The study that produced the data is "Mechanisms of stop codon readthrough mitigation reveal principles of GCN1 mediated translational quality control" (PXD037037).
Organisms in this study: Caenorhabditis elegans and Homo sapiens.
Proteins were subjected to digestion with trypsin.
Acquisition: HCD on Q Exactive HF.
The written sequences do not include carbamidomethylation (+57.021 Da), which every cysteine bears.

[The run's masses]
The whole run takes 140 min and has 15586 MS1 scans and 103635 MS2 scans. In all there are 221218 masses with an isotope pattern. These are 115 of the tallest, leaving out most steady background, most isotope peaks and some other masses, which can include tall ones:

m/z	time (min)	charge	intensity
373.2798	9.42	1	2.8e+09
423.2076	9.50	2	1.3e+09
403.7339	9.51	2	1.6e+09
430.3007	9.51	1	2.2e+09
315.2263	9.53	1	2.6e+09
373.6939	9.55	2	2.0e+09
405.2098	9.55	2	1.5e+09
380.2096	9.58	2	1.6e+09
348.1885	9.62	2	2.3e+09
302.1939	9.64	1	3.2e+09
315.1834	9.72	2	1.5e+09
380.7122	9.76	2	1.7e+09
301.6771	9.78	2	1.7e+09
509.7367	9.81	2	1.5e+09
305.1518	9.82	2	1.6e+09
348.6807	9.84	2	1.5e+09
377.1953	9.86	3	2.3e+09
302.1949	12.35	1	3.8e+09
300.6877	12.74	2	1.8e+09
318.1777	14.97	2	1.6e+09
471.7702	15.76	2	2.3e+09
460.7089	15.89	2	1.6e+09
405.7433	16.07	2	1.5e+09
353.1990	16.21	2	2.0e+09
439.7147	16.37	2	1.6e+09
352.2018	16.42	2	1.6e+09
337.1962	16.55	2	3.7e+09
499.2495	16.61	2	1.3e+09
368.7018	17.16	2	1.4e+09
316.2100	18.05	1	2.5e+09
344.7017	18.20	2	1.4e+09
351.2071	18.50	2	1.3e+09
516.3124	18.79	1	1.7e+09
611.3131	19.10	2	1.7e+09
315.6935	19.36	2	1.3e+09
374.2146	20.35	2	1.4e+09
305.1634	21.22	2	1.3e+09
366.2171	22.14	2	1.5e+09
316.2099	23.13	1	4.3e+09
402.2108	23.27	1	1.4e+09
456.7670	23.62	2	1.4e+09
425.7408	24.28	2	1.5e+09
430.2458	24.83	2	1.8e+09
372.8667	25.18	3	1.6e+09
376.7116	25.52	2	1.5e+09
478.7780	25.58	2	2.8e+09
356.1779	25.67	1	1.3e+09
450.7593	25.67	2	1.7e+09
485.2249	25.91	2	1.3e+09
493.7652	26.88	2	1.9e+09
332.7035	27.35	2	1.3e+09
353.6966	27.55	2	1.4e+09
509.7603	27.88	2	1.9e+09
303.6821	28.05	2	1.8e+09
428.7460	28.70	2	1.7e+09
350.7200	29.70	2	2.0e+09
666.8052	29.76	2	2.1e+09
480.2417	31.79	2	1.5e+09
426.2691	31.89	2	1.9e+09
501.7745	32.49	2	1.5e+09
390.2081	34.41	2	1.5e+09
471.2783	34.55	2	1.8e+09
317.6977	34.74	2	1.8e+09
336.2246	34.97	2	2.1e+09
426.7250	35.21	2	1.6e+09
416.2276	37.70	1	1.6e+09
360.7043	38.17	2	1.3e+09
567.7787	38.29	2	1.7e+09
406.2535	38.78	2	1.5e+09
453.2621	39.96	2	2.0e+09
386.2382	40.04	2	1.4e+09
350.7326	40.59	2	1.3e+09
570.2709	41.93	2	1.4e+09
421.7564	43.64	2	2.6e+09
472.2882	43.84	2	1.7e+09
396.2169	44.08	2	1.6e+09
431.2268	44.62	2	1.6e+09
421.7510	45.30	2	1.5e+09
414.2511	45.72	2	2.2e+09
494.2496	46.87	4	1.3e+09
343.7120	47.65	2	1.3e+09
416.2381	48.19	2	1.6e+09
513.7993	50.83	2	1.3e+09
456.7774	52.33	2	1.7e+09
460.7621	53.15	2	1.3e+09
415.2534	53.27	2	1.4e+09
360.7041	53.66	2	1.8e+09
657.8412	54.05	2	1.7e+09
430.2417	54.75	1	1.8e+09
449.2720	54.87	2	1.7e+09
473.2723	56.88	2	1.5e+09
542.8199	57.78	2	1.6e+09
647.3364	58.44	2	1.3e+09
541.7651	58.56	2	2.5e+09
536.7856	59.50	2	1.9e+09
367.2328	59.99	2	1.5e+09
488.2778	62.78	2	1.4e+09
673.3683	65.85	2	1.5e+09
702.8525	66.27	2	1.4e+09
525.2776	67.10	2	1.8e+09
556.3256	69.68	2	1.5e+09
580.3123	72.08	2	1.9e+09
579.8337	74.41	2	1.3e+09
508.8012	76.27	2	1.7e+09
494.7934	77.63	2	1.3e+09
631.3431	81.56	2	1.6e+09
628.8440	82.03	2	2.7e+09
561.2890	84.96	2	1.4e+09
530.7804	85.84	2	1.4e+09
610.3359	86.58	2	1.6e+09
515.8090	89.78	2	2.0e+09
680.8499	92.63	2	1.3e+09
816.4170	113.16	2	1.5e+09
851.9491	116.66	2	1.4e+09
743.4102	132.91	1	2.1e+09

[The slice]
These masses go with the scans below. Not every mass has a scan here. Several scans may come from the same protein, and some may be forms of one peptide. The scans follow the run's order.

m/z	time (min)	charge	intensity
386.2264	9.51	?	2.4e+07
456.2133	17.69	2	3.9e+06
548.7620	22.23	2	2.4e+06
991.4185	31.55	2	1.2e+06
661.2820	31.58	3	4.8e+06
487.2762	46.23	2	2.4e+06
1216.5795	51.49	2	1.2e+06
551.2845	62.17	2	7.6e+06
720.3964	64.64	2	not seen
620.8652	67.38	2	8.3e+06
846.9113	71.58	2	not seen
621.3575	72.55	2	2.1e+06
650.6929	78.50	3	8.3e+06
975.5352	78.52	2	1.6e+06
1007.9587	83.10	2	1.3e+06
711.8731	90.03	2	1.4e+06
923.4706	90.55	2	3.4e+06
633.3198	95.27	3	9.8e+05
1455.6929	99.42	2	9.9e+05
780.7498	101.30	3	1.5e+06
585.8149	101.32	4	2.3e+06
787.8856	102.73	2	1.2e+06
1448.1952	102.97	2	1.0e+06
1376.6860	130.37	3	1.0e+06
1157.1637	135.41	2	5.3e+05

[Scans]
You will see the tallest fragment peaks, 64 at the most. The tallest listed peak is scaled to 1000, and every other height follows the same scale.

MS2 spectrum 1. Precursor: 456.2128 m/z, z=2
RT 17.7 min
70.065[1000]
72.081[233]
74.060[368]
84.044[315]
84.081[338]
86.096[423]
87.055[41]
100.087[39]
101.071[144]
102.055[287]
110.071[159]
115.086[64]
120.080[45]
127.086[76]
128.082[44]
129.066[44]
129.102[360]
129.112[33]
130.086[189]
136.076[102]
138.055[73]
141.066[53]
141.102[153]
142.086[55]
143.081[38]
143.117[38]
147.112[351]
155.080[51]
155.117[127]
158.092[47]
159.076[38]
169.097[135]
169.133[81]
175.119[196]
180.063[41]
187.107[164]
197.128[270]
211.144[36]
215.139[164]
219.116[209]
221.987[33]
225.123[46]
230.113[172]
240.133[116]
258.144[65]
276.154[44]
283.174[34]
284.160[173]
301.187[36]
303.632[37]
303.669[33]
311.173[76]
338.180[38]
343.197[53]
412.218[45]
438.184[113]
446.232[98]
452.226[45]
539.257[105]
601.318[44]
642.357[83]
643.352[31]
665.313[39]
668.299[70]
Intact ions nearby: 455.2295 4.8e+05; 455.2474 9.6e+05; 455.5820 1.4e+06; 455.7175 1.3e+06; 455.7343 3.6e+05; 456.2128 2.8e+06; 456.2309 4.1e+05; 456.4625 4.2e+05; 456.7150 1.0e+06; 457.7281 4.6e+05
Proposed peptides:
1. M(ox)VEM(ox)LEK, 98%
Explained peaks: 147.112: y1, 276.154: y2, 665.313: y5, 129.102: y1-H2O, 130.086: y1-NH3, 258.144: y2-H2O, 601.318: y5-CH4SO, 219.116: a2, 72.081: imm. V, 84.044: imm. E-H2O, 84.081: imm. K-NH3, 86.096: imm. L/I, 102.055: imm. E

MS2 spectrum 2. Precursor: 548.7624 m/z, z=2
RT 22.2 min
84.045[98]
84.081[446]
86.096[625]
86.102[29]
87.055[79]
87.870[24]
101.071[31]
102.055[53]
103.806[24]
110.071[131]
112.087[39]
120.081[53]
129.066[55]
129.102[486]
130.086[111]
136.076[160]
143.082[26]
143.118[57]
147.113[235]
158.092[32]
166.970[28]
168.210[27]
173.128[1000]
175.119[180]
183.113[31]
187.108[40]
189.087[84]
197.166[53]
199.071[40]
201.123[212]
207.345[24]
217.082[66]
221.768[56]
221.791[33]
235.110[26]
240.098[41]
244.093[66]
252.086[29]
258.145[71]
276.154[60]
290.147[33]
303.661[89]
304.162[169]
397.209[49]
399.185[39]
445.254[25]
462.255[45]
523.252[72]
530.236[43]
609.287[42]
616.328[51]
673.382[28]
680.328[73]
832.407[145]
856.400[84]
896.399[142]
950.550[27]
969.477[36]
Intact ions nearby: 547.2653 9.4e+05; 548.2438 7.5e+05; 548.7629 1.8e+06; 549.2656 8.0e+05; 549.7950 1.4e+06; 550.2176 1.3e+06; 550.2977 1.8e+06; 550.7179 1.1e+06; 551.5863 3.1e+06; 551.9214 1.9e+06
Proposed peptides:
1. SLSEAM(ox)SVEK, 99%
Explained peaks: 147.113: y1, 276.154: y2, 462.255: y4, 609.287: y5, 680.328: y6, 896.399: y8, 201.123: b2, 129.102: y1-H2O, 130.086: y1-NH3, 258.145: y2-H2O, 616.328: y6-CH4SO, 832.407: y8-CH4SO, 183.113: b2-H2O, 399.185: b4-H2O, 173.128: a2, 187.108: internal SV, 189.087: internal SE-CO, 199.071: internal SE-H2O, 217.082: internal SE, 84.045: imm. E-H2O, 84.081: imm. K-NH3, 86.096: imm. L/I, 102.055: imm. E

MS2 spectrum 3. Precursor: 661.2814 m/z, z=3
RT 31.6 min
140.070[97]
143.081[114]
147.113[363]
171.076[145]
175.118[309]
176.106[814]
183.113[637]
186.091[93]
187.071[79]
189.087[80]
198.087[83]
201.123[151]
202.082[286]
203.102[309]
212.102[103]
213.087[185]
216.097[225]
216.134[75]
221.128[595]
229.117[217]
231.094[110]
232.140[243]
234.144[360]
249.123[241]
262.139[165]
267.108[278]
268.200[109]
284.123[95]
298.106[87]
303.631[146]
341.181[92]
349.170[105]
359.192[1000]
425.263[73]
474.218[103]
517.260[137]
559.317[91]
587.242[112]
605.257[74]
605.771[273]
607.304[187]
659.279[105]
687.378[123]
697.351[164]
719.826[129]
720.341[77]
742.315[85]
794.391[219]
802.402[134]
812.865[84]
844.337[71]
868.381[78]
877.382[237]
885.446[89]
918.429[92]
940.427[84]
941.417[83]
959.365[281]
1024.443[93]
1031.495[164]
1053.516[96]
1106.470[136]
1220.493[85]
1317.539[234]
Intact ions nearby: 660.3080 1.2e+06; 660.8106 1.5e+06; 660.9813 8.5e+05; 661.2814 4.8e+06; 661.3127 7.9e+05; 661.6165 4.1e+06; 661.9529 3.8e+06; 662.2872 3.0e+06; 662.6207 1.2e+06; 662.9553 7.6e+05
Proposed peptides:
1. FTNSNTPNSYNHMDPDK, 99%
Explained peaks: 147.113: y1, 262.139: y2, 359.192: y3, 474.218: y4, 605.257: y5, 742.315: y6, 1220.493: y10, 1317.539: y11, 659.279: y11++, 249.123: b2, 341.181: y3-H2O, 587.242: y5-H2O, 221.128: a2

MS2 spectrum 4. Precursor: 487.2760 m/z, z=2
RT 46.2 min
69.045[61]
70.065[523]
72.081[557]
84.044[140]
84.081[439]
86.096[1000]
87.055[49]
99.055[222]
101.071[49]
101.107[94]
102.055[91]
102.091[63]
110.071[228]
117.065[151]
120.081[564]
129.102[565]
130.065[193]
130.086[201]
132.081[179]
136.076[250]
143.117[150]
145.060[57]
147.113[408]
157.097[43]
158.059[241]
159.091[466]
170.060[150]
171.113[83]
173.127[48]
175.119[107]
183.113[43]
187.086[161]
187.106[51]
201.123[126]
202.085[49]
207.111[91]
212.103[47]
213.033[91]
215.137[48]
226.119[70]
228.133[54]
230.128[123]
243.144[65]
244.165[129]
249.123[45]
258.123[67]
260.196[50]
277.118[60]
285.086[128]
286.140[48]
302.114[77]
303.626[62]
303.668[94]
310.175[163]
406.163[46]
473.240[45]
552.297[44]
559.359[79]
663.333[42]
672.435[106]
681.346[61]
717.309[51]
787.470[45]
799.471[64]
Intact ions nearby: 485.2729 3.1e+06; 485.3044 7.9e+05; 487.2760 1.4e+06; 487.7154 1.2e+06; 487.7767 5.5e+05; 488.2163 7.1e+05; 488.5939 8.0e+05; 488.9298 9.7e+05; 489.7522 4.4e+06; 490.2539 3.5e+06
Proposed peptides:
1. WDLGLNKK, 99%
Explained peaks: 147.113: y1, 559.359: y5, 672.435: y6, 787.470: y7, 302.114: b2, 129.102: y1-H2O, 130.086: y1-NH3, 681.346: b6-H2O, 286.140: internal DLG, 84.081: imm. K-NH3, 86.096: imm. L/I, 87.055: imm. N, 101.107: imm. K, 159.091: imm. W

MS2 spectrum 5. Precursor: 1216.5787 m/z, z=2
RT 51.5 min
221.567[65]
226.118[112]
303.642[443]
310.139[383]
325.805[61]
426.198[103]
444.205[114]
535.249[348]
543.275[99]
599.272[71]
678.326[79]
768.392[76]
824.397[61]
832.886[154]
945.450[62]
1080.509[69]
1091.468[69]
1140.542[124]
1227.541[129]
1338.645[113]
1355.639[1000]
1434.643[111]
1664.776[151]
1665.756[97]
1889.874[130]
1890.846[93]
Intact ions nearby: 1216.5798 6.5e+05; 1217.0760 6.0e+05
Proposed peptides:
1. AVESGVPQPPDPPVQRDEEEEK, 60%
Explained peaks: 1355.639: y11, 678.326: y11++, 1664.776: y14, 832.886: y14++, 1889.874: y16, 945.450: y16++, 444.205: b5, 543.275: b6, 768.392: b8, 426.198: b5-H2O, 226.118: internal PQ, 310.139: internal PPD, 535.249: internal PQPPD

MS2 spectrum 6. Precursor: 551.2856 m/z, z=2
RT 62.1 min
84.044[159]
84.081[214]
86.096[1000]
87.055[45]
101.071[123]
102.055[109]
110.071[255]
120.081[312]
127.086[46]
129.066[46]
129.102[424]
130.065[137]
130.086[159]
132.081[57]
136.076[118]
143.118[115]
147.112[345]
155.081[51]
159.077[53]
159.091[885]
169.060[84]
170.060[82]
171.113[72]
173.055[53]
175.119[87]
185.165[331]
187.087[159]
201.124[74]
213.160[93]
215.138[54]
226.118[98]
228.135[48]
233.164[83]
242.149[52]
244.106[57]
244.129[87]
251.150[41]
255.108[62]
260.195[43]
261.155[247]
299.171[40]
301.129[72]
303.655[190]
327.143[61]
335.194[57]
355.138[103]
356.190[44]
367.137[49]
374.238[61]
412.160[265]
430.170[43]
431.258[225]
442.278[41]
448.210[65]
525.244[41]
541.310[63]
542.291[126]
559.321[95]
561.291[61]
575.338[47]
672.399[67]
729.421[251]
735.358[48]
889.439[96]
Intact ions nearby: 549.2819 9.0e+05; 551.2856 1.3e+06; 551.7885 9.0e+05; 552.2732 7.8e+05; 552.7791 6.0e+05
Proposed peptides:
1. EGWGLQGLNK, 99%
Explained peaks: 147.112: y1, 261.155: y2, 374.238: y3, 431.258: y4, 559.321: y5, 672.399: y6, 729.421: y7, 430.170: b4, 129.102: y1-H2O, 130.086: y1-NH3, 244.129: y2-NH3, 169.060: b2-H2O, 355.138: b3-H2O, 412.160: b4-H2O, 525.244: b5-H2O, 102.055: a1, 159.077: a2, 143.118: internal GL-CO, 171.113: internal GL, 228.135: internal LN, 242.149: internal LQ, 244.106: internal GW, 299.171: internal GLQ, 301.129: internal GWG, 356.190: internal GLQG, 84.044: imm. E-H2O, 84.081: imm. K-NH3, 86.096: imm. L/I, 87.055: imm. N, 101.071: imm. Q, 159.091: imm. W

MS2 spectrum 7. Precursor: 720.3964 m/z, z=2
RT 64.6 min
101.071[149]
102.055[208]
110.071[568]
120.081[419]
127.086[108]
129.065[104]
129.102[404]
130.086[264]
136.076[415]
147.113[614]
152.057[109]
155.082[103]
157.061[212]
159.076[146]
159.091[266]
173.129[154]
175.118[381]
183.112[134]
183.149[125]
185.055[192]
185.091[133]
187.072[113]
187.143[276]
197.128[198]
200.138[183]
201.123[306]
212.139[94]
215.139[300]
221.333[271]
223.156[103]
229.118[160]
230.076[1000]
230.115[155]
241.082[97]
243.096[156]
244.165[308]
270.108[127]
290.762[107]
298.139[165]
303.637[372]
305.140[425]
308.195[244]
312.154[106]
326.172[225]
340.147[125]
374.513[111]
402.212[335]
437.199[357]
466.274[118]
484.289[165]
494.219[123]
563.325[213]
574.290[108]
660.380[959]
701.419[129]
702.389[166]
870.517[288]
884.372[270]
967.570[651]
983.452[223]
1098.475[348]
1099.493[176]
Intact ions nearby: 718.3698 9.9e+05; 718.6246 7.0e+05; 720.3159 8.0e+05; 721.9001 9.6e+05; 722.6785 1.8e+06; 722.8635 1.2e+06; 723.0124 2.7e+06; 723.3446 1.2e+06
Proposed peptides:
1. LTEEPPLPPPPPR, 99%
Explained peaks: 175.118: y1, 466.274: y4, 563.325: y5, 660.380: y6, 870.517: y8, 967.570: y9, 484.289: y9++, 215.139: b2, 197.128: b2-H2O, 326.172: b3-H2O, 187.143: a2, 308.195: internal PPL, 102.055: imm. E

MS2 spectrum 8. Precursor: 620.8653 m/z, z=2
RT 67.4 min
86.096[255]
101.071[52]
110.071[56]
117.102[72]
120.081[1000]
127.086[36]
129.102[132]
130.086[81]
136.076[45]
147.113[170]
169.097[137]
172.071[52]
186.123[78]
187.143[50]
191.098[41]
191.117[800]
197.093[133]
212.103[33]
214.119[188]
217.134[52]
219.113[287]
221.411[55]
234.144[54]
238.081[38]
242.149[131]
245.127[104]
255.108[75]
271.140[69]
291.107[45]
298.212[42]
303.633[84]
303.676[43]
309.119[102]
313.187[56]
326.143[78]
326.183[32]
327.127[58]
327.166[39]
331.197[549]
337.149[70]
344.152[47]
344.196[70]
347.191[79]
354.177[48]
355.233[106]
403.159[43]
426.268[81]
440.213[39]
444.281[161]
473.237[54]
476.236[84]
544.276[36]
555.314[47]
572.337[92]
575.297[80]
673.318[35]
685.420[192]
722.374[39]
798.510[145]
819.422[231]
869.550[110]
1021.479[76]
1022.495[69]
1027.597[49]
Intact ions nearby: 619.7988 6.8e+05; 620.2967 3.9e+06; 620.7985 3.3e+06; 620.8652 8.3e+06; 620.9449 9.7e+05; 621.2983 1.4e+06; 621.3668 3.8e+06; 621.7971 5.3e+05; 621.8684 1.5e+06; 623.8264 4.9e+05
Proposed peptides:
1. VNGTAIIQLPSK, 99%
Explained peaks: 147.113: y1, 234.144: y2, 331.197: y3, 444.281: y4, 572.337: y5, 685.420: y6, 798.510: y7, 869.550: y8, 214.119: b2, 271.140: b3, 129.102: y1-H2O, 130.086: y1-NH3, 313.187: y3-H2O, 426.268: y4-H2O, 555.314: y5-NH3, 197.093: b2-NH3, 354.177: b4-H2O, 186.123: a2, 298.212: internal AII, 355.233: internal IIQ, 86.096: imm. L/I, 101.071: imm. Q

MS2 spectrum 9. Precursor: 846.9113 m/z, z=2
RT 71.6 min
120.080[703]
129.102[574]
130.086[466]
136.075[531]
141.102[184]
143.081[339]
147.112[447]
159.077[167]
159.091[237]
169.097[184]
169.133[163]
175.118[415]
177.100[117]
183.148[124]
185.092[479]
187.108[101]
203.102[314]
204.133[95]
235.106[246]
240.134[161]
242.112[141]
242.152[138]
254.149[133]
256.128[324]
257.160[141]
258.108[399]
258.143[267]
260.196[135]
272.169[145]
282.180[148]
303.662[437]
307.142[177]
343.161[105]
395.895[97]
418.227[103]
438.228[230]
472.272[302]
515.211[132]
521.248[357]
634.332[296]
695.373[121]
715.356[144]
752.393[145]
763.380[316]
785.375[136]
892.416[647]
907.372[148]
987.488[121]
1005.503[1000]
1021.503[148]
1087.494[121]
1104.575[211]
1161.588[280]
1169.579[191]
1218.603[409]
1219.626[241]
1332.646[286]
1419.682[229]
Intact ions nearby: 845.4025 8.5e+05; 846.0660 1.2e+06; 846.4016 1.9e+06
Proposed peptides:
1. TTASNGGVIEELSCVR, 99%
Explained peaks: 175.118: y1, 521.248: y4, 634.332: y5, 763.380: y6, 892.416: y7, 1005.503: y8, 1104.575: y9, 1161.588: y10, 1218.603: y11, 1332.646: y12, 1419.682: y13, 203.102: b2, 257.160: y2-NH3, 987.488: y8-H2O, 185.092: b2-H2O, 256.128: b3-H2O, 343.161: b4-H2O, 515.211: b6-NH3, 159.077: internal AS

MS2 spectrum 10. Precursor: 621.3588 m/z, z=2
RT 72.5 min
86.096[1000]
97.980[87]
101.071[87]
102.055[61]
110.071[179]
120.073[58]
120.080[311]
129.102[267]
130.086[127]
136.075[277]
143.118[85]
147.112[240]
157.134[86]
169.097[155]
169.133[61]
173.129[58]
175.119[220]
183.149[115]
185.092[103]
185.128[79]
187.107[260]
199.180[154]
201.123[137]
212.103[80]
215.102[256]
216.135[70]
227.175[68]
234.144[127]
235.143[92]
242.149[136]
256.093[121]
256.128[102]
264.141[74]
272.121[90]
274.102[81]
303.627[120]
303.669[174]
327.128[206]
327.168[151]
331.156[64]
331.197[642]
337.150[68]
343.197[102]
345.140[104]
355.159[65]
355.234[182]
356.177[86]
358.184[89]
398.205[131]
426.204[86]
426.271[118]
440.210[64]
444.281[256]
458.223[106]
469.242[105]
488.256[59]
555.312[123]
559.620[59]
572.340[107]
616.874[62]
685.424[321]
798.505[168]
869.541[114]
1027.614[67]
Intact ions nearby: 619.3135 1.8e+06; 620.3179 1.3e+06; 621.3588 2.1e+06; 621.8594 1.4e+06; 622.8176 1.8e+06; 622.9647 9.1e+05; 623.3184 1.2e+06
Relative to scan 8, the neutral mass is about 0.99 Da heavier. Shared peaks include scan 8's y1, y2, y3, y4, y5, y6, y7 and y8. Shifted by that mass: that scan's b2 to 215.102, b3 to 272.121.
Proposed peptides:
1. VN(deam)GTAIIQLPSK, 98%
Explained peaks: 147.112: y1, 234.144: y2, 331.197: y3, 444.281: y4, 572.340: y5, 685.424: y6, 798.505: y7, 869.541: y8, 1027.614: y10, 215.102: b2, 272.121: b3, 129.102: y1-H2O, 130.086: y1-NH3, 216.135: y2-H2O, 426.271: y4-H2O, 555.312: y5-NH3, 355.159: b4-H2O, 187.107: a2, 157.134: internal AI-CO, 185.092: internal PS, 185.128: internal AI, 199.180: internal II-CO, 227.175: internal II, 242.149: internal IQ, 256.093: internal N(deam)GT-H2O, 274.102: internal N(deam)GT, 343.197: internal GTAI, 345.140: internal N(deam)GTA, 355.234: internal IIQ, 86.096: imm. L/I, 101.071: imm. Q

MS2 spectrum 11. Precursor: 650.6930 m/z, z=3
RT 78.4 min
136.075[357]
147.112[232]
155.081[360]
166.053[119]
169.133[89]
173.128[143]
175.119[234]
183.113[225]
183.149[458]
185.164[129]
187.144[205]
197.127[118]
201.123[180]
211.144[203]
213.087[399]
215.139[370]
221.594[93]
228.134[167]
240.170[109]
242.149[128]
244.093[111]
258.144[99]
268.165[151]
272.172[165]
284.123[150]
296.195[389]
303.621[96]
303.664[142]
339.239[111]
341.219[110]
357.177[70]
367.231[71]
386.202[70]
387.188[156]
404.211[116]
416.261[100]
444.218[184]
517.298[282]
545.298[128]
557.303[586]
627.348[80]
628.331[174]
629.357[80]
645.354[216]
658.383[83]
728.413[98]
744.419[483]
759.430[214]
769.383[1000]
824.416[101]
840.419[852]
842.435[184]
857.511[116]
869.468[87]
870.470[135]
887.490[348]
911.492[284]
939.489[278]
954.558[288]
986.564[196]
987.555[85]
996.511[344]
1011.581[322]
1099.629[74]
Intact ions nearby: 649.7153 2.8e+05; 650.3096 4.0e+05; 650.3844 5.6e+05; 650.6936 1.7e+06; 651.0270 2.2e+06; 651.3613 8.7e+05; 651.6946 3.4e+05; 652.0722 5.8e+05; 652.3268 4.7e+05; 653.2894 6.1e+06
Proposed peptides:
1. RSAELPDAVGPIVQLQEK, 99%
Explained peaks: 147.112: y1, 404.211: y3, 517.298: y4, 645.354: y5, 744.419: y6, 857.511: y7, 954.558: y8, 1011.581: y9, 444.218: b4, 557.303: b5, 769.383: b7, 840.419: b8, 939.489: b9, 996.511: b10, 258.144: y2-H2O, 386.202: y3-H2O, 387.188: y3-NH3, 627.348: y5-H2O, 628.331: y5-NH3, 911.492: a9, 155.081: internal GP, 183.149: internal LP-CO, 211.144: internal LP, 213.087: internal PD, 228.134: internal VQ, 242.149: internal QL, 268.165: internal GPI, 284.123: internal PDA, 341.219: internal IVQ, 367.231: internal VGPI

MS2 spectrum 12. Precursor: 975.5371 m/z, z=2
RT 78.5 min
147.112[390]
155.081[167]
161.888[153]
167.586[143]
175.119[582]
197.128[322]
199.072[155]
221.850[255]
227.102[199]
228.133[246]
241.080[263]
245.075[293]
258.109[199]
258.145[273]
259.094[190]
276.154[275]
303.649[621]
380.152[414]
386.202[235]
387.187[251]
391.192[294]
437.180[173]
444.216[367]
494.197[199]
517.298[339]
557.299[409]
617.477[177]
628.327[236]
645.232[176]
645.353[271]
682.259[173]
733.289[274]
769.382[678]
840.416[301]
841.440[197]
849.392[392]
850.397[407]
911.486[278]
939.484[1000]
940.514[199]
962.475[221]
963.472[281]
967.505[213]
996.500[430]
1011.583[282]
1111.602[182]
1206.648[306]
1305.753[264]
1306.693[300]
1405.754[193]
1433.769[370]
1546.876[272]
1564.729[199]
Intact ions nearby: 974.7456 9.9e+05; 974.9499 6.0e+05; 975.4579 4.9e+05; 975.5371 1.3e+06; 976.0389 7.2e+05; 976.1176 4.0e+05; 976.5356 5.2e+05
Same neutral mass as scan 11, at another charge and at about the same time. Recurring here: that scan's b7, b8, b9, b10, y1, y4, y5 and y9.
Proposed peptides:
1. RSAELPDAVGPIVQLQEK, 99%
Explained peaks: 147.112: y1, 276.154: y2, 517.298: y4, 645.353: y5, 1011.583: y9, 444.216: b4, 557.299: b5, 769.382: b7, 840.416: b8, 939.484: b9, 996.500: b10, 1206.648: b12, 1433.769: b14, 1546.876: b15, 258.145: y2-H2O, 386.202: y3-H2O, 387.187: y3-NH3, 628.327: y5-NH3, 911.486: a9, 155.081: internal GP, 228.133: internal VQ, 258.109: internal QE

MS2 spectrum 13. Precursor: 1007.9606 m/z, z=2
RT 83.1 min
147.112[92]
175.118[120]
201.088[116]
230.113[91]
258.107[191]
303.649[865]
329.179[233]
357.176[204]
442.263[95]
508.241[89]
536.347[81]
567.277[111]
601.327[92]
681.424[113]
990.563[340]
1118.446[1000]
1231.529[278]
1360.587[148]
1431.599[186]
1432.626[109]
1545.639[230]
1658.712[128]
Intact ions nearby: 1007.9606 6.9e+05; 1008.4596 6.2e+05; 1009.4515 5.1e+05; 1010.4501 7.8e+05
Proposed peptides:
1. AEGVINAEIPNCWECPR, 99%
Explained peaks: 175.118: y1, 1118.446: y8, 1231.529: y9, 1360.587: y10, 1431.599: y11, 1545.639: y12, 1658.712: y13, 201.088: b2, 258.107: b3, 357.176: b4, 567.277: b6-NH3, 230.113: a3, 329.179: a4

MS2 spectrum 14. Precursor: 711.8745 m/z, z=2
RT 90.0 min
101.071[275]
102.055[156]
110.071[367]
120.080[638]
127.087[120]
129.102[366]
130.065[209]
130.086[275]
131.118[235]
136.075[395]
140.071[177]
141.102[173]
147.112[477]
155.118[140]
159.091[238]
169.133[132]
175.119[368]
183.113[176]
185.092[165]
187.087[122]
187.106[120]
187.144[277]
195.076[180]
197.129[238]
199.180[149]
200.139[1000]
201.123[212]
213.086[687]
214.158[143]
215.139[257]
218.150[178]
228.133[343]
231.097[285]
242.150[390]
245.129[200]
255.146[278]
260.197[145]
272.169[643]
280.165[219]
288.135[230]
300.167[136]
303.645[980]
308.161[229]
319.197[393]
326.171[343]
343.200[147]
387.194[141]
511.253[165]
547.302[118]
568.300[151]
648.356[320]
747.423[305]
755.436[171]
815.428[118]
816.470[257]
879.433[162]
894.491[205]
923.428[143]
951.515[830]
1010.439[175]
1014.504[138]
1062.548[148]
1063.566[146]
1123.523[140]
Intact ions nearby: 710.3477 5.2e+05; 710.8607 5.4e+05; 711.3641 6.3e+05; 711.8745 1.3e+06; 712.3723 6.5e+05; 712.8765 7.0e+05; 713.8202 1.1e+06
Proposed peptides:
1. ETLQGFVTDITAK, 99%
Explained peaks: 147.112: y1, 218.150: y2, 319.197: y3, 648.356: y6, 747.423: y7, 894.491: y8, 951.515: y9, 231.097: b2, 129.102: y1-H2O, 130.086: y1-NH3, 200.139: y2-H2O, 201.123: y2-NH3, 1062.548: y10-NH3, 213.086: b2-H2O, 326.171: b3-H2O, 511.253: b5-H2O, 102.055: a1, 343.200: internal TLQ, 101.071: imm. Q, 120.080: imm. F

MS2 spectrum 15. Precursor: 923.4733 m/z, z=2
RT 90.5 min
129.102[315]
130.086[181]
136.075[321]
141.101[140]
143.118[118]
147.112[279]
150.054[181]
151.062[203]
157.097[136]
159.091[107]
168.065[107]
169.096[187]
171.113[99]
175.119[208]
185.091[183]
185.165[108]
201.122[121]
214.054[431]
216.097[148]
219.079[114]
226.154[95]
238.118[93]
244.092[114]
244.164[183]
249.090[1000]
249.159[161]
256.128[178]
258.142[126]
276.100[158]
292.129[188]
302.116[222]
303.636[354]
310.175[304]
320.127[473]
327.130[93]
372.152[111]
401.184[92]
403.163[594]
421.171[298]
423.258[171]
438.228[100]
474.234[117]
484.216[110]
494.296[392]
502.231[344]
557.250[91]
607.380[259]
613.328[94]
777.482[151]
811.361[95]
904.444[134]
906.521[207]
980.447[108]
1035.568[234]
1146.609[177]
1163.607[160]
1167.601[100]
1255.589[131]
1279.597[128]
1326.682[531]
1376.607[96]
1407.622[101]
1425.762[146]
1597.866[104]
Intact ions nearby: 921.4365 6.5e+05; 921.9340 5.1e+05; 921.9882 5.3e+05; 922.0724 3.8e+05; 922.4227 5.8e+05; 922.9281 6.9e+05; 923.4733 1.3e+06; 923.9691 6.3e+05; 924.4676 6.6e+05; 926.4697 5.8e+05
Proposed peptides:
1. TM(ox)ATVYQEEGILALYK, 90%
Explained peaks: 147.112: y1, 310.175: y2, 423.258: y3, 494.296: y4, 607.380: y5, 777.482: y7, 906.521: y8, 1035.568: y9, 1326.682: y11, 1425.762: y12, 249.090: b2, 320.127: b3, 421.171: b4, 811.361: b7, 129.102: y1-H2O, 130.086: y1-NH3, 1146.609: y10-NH3, 185.091: b2-CH4SO, 256.128: b3-CH4SO, 302.116: b3-H2O, 403.163: b4-H2O, 502.231: b5-H2O, 292.129: a3, 143.118: internal GI-CO, 171.113: internal GI, 201.122: internal TV, 219.079: internal M(ox)A, 136.075: imm. Y

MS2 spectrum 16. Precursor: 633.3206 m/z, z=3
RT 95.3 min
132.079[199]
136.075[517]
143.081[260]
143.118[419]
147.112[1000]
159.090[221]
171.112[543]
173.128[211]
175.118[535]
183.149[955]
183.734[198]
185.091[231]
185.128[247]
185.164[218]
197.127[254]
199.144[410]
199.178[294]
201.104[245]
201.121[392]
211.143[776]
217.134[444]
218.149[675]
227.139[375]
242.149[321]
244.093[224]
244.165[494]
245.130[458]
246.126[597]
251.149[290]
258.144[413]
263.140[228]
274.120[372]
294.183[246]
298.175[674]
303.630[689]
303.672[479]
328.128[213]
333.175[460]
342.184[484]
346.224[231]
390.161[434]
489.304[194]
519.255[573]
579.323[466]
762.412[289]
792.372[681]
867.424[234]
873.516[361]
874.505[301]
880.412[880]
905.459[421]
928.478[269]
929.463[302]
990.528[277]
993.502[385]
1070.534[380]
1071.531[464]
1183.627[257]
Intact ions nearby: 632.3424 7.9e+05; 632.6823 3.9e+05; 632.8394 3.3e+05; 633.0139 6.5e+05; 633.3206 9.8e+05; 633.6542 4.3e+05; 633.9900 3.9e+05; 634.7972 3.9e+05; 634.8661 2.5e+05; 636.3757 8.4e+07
Proposed peptides:
1. HLISGAEDGLICIWDAK, 99%
Explained peaks: 147.112: y1, 218.149: y2, 333.175: y3, 519.255: y4, 792.372: y6, 905.459: y7, 251.149: b2, 579.323: b6, 880.412: b9, 993.502: b10, 201.121: y2-NH3, 346.224: b3-H2O, 217.134: b4-H2O++, 867.424: b16-H2O++, 258.144: internal ISG, 159.090: imm. W

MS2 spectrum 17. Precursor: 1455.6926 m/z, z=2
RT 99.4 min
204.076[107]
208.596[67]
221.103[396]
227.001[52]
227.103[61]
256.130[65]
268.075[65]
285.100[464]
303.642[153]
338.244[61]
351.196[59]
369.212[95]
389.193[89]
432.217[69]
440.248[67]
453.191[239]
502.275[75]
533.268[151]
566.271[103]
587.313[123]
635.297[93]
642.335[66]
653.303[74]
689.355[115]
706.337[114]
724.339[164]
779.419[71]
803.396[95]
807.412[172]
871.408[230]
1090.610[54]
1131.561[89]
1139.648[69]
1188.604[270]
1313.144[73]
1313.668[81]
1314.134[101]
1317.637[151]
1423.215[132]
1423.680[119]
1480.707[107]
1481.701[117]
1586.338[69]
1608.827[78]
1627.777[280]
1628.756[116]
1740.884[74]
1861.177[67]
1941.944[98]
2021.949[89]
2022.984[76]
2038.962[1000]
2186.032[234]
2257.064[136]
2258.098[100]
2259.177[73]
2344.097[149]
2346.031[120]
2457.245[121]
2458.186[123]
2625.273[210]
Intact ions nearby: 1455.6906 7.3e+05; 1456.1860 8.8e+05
Proposed peptides:
1. M(ox)HPALSAFPSNIFYEGSLQNGVTAADR via the M+1 peak, 98%
Explained peaks: 432.217: y4, 533.268: y5, 689.355: y7, 803.396: y8, 1131.561: y11, 1188.604: y12, 1317.637: y13, 1480.707: y14, 1627.777: y15, 1941.944: y18, 2038.962: y19, 2186.032: y20, 2257.064: y21, 2344.097: y22, 2625.273: y25, 1313.144: y25++, 285.100: b2, 453.191: b4, 566.271: b5, 653.303: b6, 724.339: b7, 871.408: b8, 2021.949: y19-NH3, 221.103: b2-CH4SO, 389.193: b4-CH4SO, 502.275: b5-CH4SO, 635.297: b6-H2O, 706.337: b7-H2O, 807.412: b8-CH4SO, 369.212: internal PALS, 440.248: internal PALSA, 587.313: internal PALSAF, 1481.701: y14 13C

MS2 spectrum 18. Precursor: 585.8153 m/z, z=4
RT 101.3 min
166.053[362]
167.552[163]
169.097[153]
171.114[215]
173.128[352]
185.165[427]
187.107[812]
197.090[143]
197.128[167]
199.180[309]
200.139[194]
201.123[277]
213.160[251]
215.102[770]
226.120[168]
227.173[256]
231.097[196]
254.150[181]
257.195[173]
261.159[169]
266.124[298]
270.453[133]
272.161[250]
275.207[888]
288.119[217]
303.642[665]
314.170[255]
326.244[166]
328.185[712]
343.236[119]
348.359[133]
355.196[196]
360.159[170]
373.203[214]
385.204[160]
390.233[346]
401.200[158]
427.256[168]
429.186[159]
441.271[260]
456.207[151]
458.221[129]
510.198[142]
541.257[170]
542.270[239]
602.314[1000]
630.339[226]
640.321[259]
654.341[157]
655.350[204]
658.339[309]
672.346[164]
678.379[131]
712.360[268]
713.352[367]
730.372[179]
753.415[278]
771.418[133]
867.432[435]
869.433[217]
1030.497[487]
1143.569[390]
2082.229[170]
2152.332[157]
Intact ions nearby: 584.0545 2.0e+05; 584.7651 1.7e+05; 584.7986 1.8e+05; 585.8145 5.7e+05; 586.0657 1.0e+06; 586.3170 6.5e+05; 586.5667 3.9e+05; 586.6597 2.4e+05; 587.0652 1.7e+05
Proposed peptides:
1. VTGLTEGLVDVILYHQPDDKK, 99%
Explained peaks: 275.207: y2, 390.233: y3, 602.314: y5, 730.372: y6, 867.432: y7, 1030.497: y8, 1143.569: y9, 678.379: y11++, 201.123: b2, 658.339: b7, 771.418: b8, 257.195: y2-H2O, 373.203: y3-NH3, 187.107: y3-NH3++, 712.360: y6-H2O, 713.352: y6-NH3, 640.321: b7-H2O, 753.415: b8-H2O, 173.128: a2, 171.114: internal GL, 185.165: internal LV-CO, 199.180: internal IL-CO, 213.160: internal LV, 215.102: internal VD, 226.120: internal QP, 227.173: internal IL, 231.097: internal TE, 254.150: internal TGL-H2O, 266.124: internal HQ, 272.161: internal TGL, 288.119: internal TEG, 314.170: internal VDV, 326.244: internal VIL, 328.185: internal LVD, 401.200: internal GLTE, 427.256: internal LVDV, 429.186: internal YHQ, 441.271: internal DVIL, 456.207: internal PDDK, 542.270: internal LYHQ

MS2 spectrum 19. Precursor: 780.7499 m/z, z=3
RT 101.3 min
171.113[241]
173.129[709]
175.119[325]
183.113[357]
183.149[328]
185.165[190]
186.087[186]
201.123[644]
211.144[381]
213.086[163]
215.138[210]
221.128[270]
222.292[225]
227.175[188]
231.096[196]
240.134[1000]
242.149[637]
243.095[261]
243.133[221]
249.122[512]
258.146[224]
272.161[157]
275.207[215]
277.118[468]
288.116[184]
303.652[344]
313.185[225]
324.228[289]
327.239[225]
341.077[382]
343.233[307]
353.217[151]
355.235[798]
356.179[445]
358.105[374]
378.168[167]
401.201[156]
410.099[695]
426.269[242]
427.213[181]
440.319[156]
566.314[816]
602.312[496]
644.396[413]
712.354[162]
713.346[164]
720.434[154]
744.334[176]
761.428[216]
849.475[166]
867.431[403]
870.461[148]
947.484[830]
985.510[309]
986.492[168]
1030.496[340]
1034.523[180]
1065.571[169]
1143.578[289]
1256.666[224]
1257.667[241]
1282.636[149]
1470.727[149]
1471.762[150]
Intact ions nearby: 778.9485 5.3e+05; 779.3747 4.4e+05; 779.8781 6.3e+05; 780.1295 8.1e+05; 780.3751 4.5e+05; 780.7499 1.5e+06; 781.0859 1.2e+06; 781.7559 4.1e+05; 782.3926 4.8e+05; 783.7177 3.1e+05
The same neutral mass as scan 18, in a different charge state and at about the same time. Recurring here: that scan's b2, y2, y5, y7, y8 and y9.
Proposed peptides:
1. VTGLTEGLVDVILYHQPDDKK, 99%
Explained peaks: 275.207: y2, 602.312: y5, 867.431: y7, 1030.496: y8, 1143.578: y9, 1256.666: y10, 870.461: y15++, 201.123: b2, 258.146: b3, 985.510: b10, 712.354: y6-H2O, 713.346: y6-NH3, 183.113: b2-H2O, 240.134: b3-H2O, 353.217: b4-H2O, 173.129: a2, 272.161: internal TGL, 288.116: internal TEG, 401.201: internal GLTE, 1257.667: y10 13C

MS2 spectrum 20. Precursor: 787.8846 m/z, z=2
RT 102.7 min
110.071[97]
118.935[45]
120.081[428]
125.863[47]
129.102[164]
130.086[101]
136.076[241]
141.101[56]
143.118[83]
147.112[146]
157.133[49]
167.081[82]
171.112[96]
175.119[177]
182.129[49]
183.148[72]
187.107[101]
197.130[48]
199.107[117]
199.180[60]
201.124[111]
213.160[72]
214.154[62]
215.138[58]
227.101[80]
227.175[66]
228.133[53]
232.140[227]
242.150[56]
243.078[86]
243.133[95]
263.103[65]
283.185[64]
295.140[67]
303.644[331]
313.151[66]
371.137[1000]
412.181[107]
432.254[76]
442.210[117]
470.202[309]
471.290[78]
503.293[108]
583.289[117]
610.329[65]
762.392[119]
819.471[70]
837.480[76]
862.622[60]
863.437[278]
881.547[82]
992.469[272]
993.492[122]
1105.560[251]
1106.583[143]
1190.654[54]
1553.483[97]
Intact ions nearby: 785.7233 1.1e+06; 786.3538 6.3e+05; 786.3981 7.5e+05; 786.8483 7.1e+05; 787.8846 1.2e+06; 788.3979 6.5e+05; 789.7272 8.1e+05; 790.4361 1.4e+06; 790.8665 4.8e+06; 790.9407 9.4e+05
Proposed peptides:
1. (pyro)-QMQVLETCVATVGR, 99%
Explained peaks: 175.119: y1, 232.140: y2, 432.254: y4, 503.293: y5, 762.392: y7, 863.437: y8, 992.469: y9, 1105.560: y10, 243.078: b2, 371.137: b3, 470.202: b4, 583.289: b5, 442.210: a4, 143.118: internal VA-CO, 171.112: internal VA, 201.124: internal TV, 213.160: internal VL, 215.138: internal LE-CO, 228.133: internal QV, 243.133: internal LE

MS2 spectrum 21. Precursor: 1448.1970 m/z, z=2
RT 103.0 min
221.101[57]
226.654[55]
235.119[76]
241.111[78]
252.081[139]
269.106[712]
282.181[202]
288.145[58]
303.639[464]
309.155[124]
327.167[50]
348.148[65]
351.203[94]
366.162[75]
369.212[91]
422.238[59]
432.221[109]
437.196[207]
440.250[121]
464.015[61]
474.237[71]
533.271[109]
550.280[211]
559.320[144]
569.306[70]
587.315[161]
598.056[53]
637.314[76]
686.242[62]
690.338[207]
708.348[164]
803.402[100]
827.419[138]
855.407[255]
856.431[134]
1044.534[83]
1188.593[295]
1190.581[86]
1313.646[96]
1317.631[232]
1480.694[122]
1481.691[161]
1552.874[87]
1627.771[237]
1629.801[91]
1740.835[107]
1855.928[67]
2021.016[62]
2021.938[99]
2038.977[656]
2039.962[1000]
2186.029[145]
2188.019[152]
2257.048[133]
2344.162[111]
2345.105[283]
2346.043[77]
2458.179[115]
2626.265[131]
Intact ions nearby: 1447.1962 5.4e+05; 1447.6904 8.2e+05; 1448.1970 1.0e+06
Proposed peptides:
1. MHPALSAFPSN(deam)IFYEGSLQNGVTAADR via the M+1 peak, 90%
Explained peaks: 432.221: y4, 533.271: y5, 803.402: y8, 1044.534: y10, 1188.593: y12, 1317.631: y13, 1480.694: y14, 1627.771: y15, 1740.835: y16, 2039.962: y19, 2345.105: y22, 2458.179: y23, 2626.265: y25, 1313.646: y25++, 269.106: b2, 366.162: b3, 437.196: b4, 550.280: b5, 637.314: b6, 708.348: b7, 855.407: b8, 2021.938: y19-H2O, 348.148: b3-H2O, 690.338: b7-H2O, 2188.019: b20-H2O, 241.111: a2, 827.419: a8, 235.119: internal HP, 282.181: internal PAL, 369.212: internal PALS, 440.250: internal PALSA, 587.315: internal PALSAF, 1481.691: y14 13C

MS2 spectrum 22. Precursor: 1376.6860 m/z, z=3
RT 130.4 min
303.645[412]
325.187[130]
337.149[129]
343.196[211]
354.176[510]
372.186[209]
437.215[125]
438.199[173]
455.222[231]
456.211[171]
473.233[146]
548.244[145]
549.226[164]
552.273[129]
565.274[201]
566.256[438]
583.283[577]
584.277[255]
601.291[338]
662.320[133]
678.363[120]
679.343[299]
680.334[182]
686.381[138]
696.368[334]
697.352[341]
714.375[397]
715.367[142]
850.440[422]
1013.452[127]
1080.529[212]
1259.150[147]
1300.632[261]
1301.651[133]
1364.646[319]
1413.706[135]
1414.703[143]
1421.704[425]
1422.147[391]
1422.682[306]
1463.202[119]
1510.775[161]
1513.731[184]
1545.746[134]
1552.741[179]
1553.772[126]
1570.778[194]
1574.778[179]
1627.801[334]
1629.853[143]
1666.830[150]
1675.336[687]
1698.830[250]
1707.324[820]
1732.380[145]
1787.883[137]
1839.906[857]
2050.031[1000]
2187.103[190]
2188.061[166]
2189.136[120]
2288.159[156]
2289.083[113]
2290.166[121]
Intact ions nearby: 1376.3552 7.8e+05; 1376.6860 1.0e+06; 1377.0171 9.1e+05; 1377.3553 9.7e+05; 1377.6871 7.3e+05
Proposed peptides:
1. NGSITQIPILTM(ox)PNDDITHPIPDLTGYITEGQIYVDR via the M+1 peak, 90%
Explained peaks: 552.273: y4, 850.440: y7, 1080.529: y9, 1413.706: y12, 1627.801: y14, 2050.031: y18, 2187.103: y19, 1421.704: y25++, 1545.746: y27++, 1707.324: y30++, 372.186: b4, 473.233: b5, 601.291: b6, 714.375: b7, 1839.906: b17, 2288.159: b21, 1574.778: b29++, 1364.646: y24-NH3++, 1513.731: y27-CH4SO++, 1675.336: y30-CH4SO++, 1698.830: y30-NH3++, 354.176: b4-H2O, 455.222: b5-H2O, 456.211: b5-NH3, 583.283: b6-H2O, 584.277: b6-NH3, 696.368: b7-H2O, 697.352: b7-NH3, 686.381: a7, 325.187: internal ITQ-H2O, 343.196: internal ITQ, 1414.703: y12 13C

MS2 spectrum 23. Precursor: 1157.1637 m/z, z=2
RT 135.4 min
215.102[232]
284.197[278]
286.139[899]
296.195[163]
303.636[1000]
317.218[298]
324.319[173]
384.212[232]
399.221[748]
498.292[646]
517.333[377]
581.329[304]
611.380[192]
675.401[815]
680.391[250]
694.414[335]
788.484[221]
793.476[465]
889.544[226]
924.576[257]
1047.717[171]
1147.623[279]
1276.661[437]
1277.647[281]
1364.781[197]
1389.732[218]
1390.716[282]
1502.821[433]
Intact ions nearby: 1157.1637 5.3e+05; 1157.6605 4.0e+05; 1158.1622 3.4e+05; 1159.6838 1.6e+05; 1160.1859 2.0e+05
Proposed peptides:
1. DVALVLTVLLEEETLGTSLGLK, 99%
Explained peaks: 317.218: y3, 517.333: y5, 675.401: y7, 788.484: y8, 889.544: y9, 1147.623: y11, 1276.661: y12, 1389.732: y13, 1502.821: y14, 215.102: b2, 286.139: b3, 399.221: b4, 498.292: b5, 611.380: b6, 924.576: b9, 694.414: b7-H2O, 793.476: b8-H2O, 284.197: internal VAL

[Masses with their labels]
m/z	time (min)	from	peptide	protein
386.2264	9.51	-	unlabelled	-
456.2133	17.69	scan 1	M(ox)VEM(ox)LEK	PAK1IP1
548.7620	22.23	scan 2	SLSEAM(ox)SVEK	CDC73
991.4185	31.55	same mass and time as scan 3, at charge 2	FTNSNTPNSYNHMDPDK	TOR1AIP1
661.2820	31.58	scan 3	FTNSNTPNSYNHMDPDK	TOR1AIP1
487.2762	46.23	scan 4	WDLGLNKK	UPF1
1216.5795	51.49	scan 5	AVESGVPQPPDPPVQRDEEEEK (uncertain)	BCCIP, if the peptide is right
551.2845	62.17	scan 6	EGWGLQGLNK	SLC25A21
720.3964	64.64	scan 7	LTEEPPLPPPPPR	FBXL19
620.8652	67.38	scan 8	VNGTAIIQLPSK	MRPL2
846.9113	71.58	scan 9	TTASNGGVIEELSCVR	MTERF4
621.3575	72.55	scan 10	VN(deam)GTAIIQLPSK	MRPL2
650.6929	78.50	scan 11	RSAELPDAVGPIVQLQEK	QKI
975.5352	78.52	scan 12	RSAELPDAVGPIVQLQEK	QKI
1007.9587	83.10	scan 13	AEGVINAEIPNCWECPR	FBXL19
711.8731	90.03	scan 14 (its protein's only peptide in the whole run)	ETLQGFVTDITAK	EME1 (rests on one peptide)
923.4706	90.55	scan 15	TM(ox)ATVYQEEGILALYK	SLC25A21
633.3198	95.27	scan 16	HLISGAEDGLICIWDAK	PAK1IP1
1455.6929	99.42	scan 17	M(ox)HPALSAFPSNIFYEGSLQNGVTAADR via the M+1 peak	UPF1
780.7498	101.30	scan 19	VTGLTEGLVDVILYHQPDDKK	a variant or close relative of HNRNPR
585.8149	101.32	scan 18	VTGLTEGLVDVILYHQPDDKK	a variant or close relative of HNRNPR
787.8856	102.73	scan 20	(pyro)-QMQVLETCVATVGR	MRPL2
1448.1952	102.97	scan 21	MHPALSAFPSN(deam)IFYEGSLQNGVTAADR via the M+1 peak	UPF1
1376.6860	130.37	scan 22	NGSITQIPILTM(ox)PNDDITHPIPDLTGYITEGQIYVDR via the M+1 peak	ATP6V1B2
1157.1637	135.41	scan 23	DVALVLTVLLEEETLGTSLGLK	TOR1AIP1

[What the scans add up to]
- Scans 1 and 16: 2 peptides of p21-activated protein kinase-interacting protein 1 (PAK1IP1, Q9NWT1, Homo sapiens). These scans cover residues 95-111 and 375-381 of its 392 residues.
- Scans 3 and 23: 2 peptides of Torsin-1A-interacting protein 1 (TOR1AIP1, Q5JTV8, Homo sapiens). These scans cover residues 505-526 and 540-556 of its 583 residues.
- Scans 4, 17 and 21: 2 peptides of Regulator of nonsense transcripts 1 (UPF1, Q92900, Homo sapiens). These scans cover residues 333-340 and 715-741 of its 1129 residues.
- Scans 6 and 15: 2 peptides of Mitochondrial 2-oxodicarboxylate carrier (SLC25A21, Q9BQT8, Homo sapiens). These scans cover residues 161-170 and 253-268 of its 299 residues.
- Scans 7 and 13: 2 peptides of F-box/LRR-repeat protein 19 (FBXL19, Q6PCT2, Homo sapiens). These scans cover residues 131-147 and 182-194 of its 694 residues.
- Scans 8, 10 and 20: 2 peptides of Large ribosomal subunit protein uL2m (MRPL2, Q5T653, Homo sapiens). These scans cover residues 220-231 and 233-246 of its 305 residues.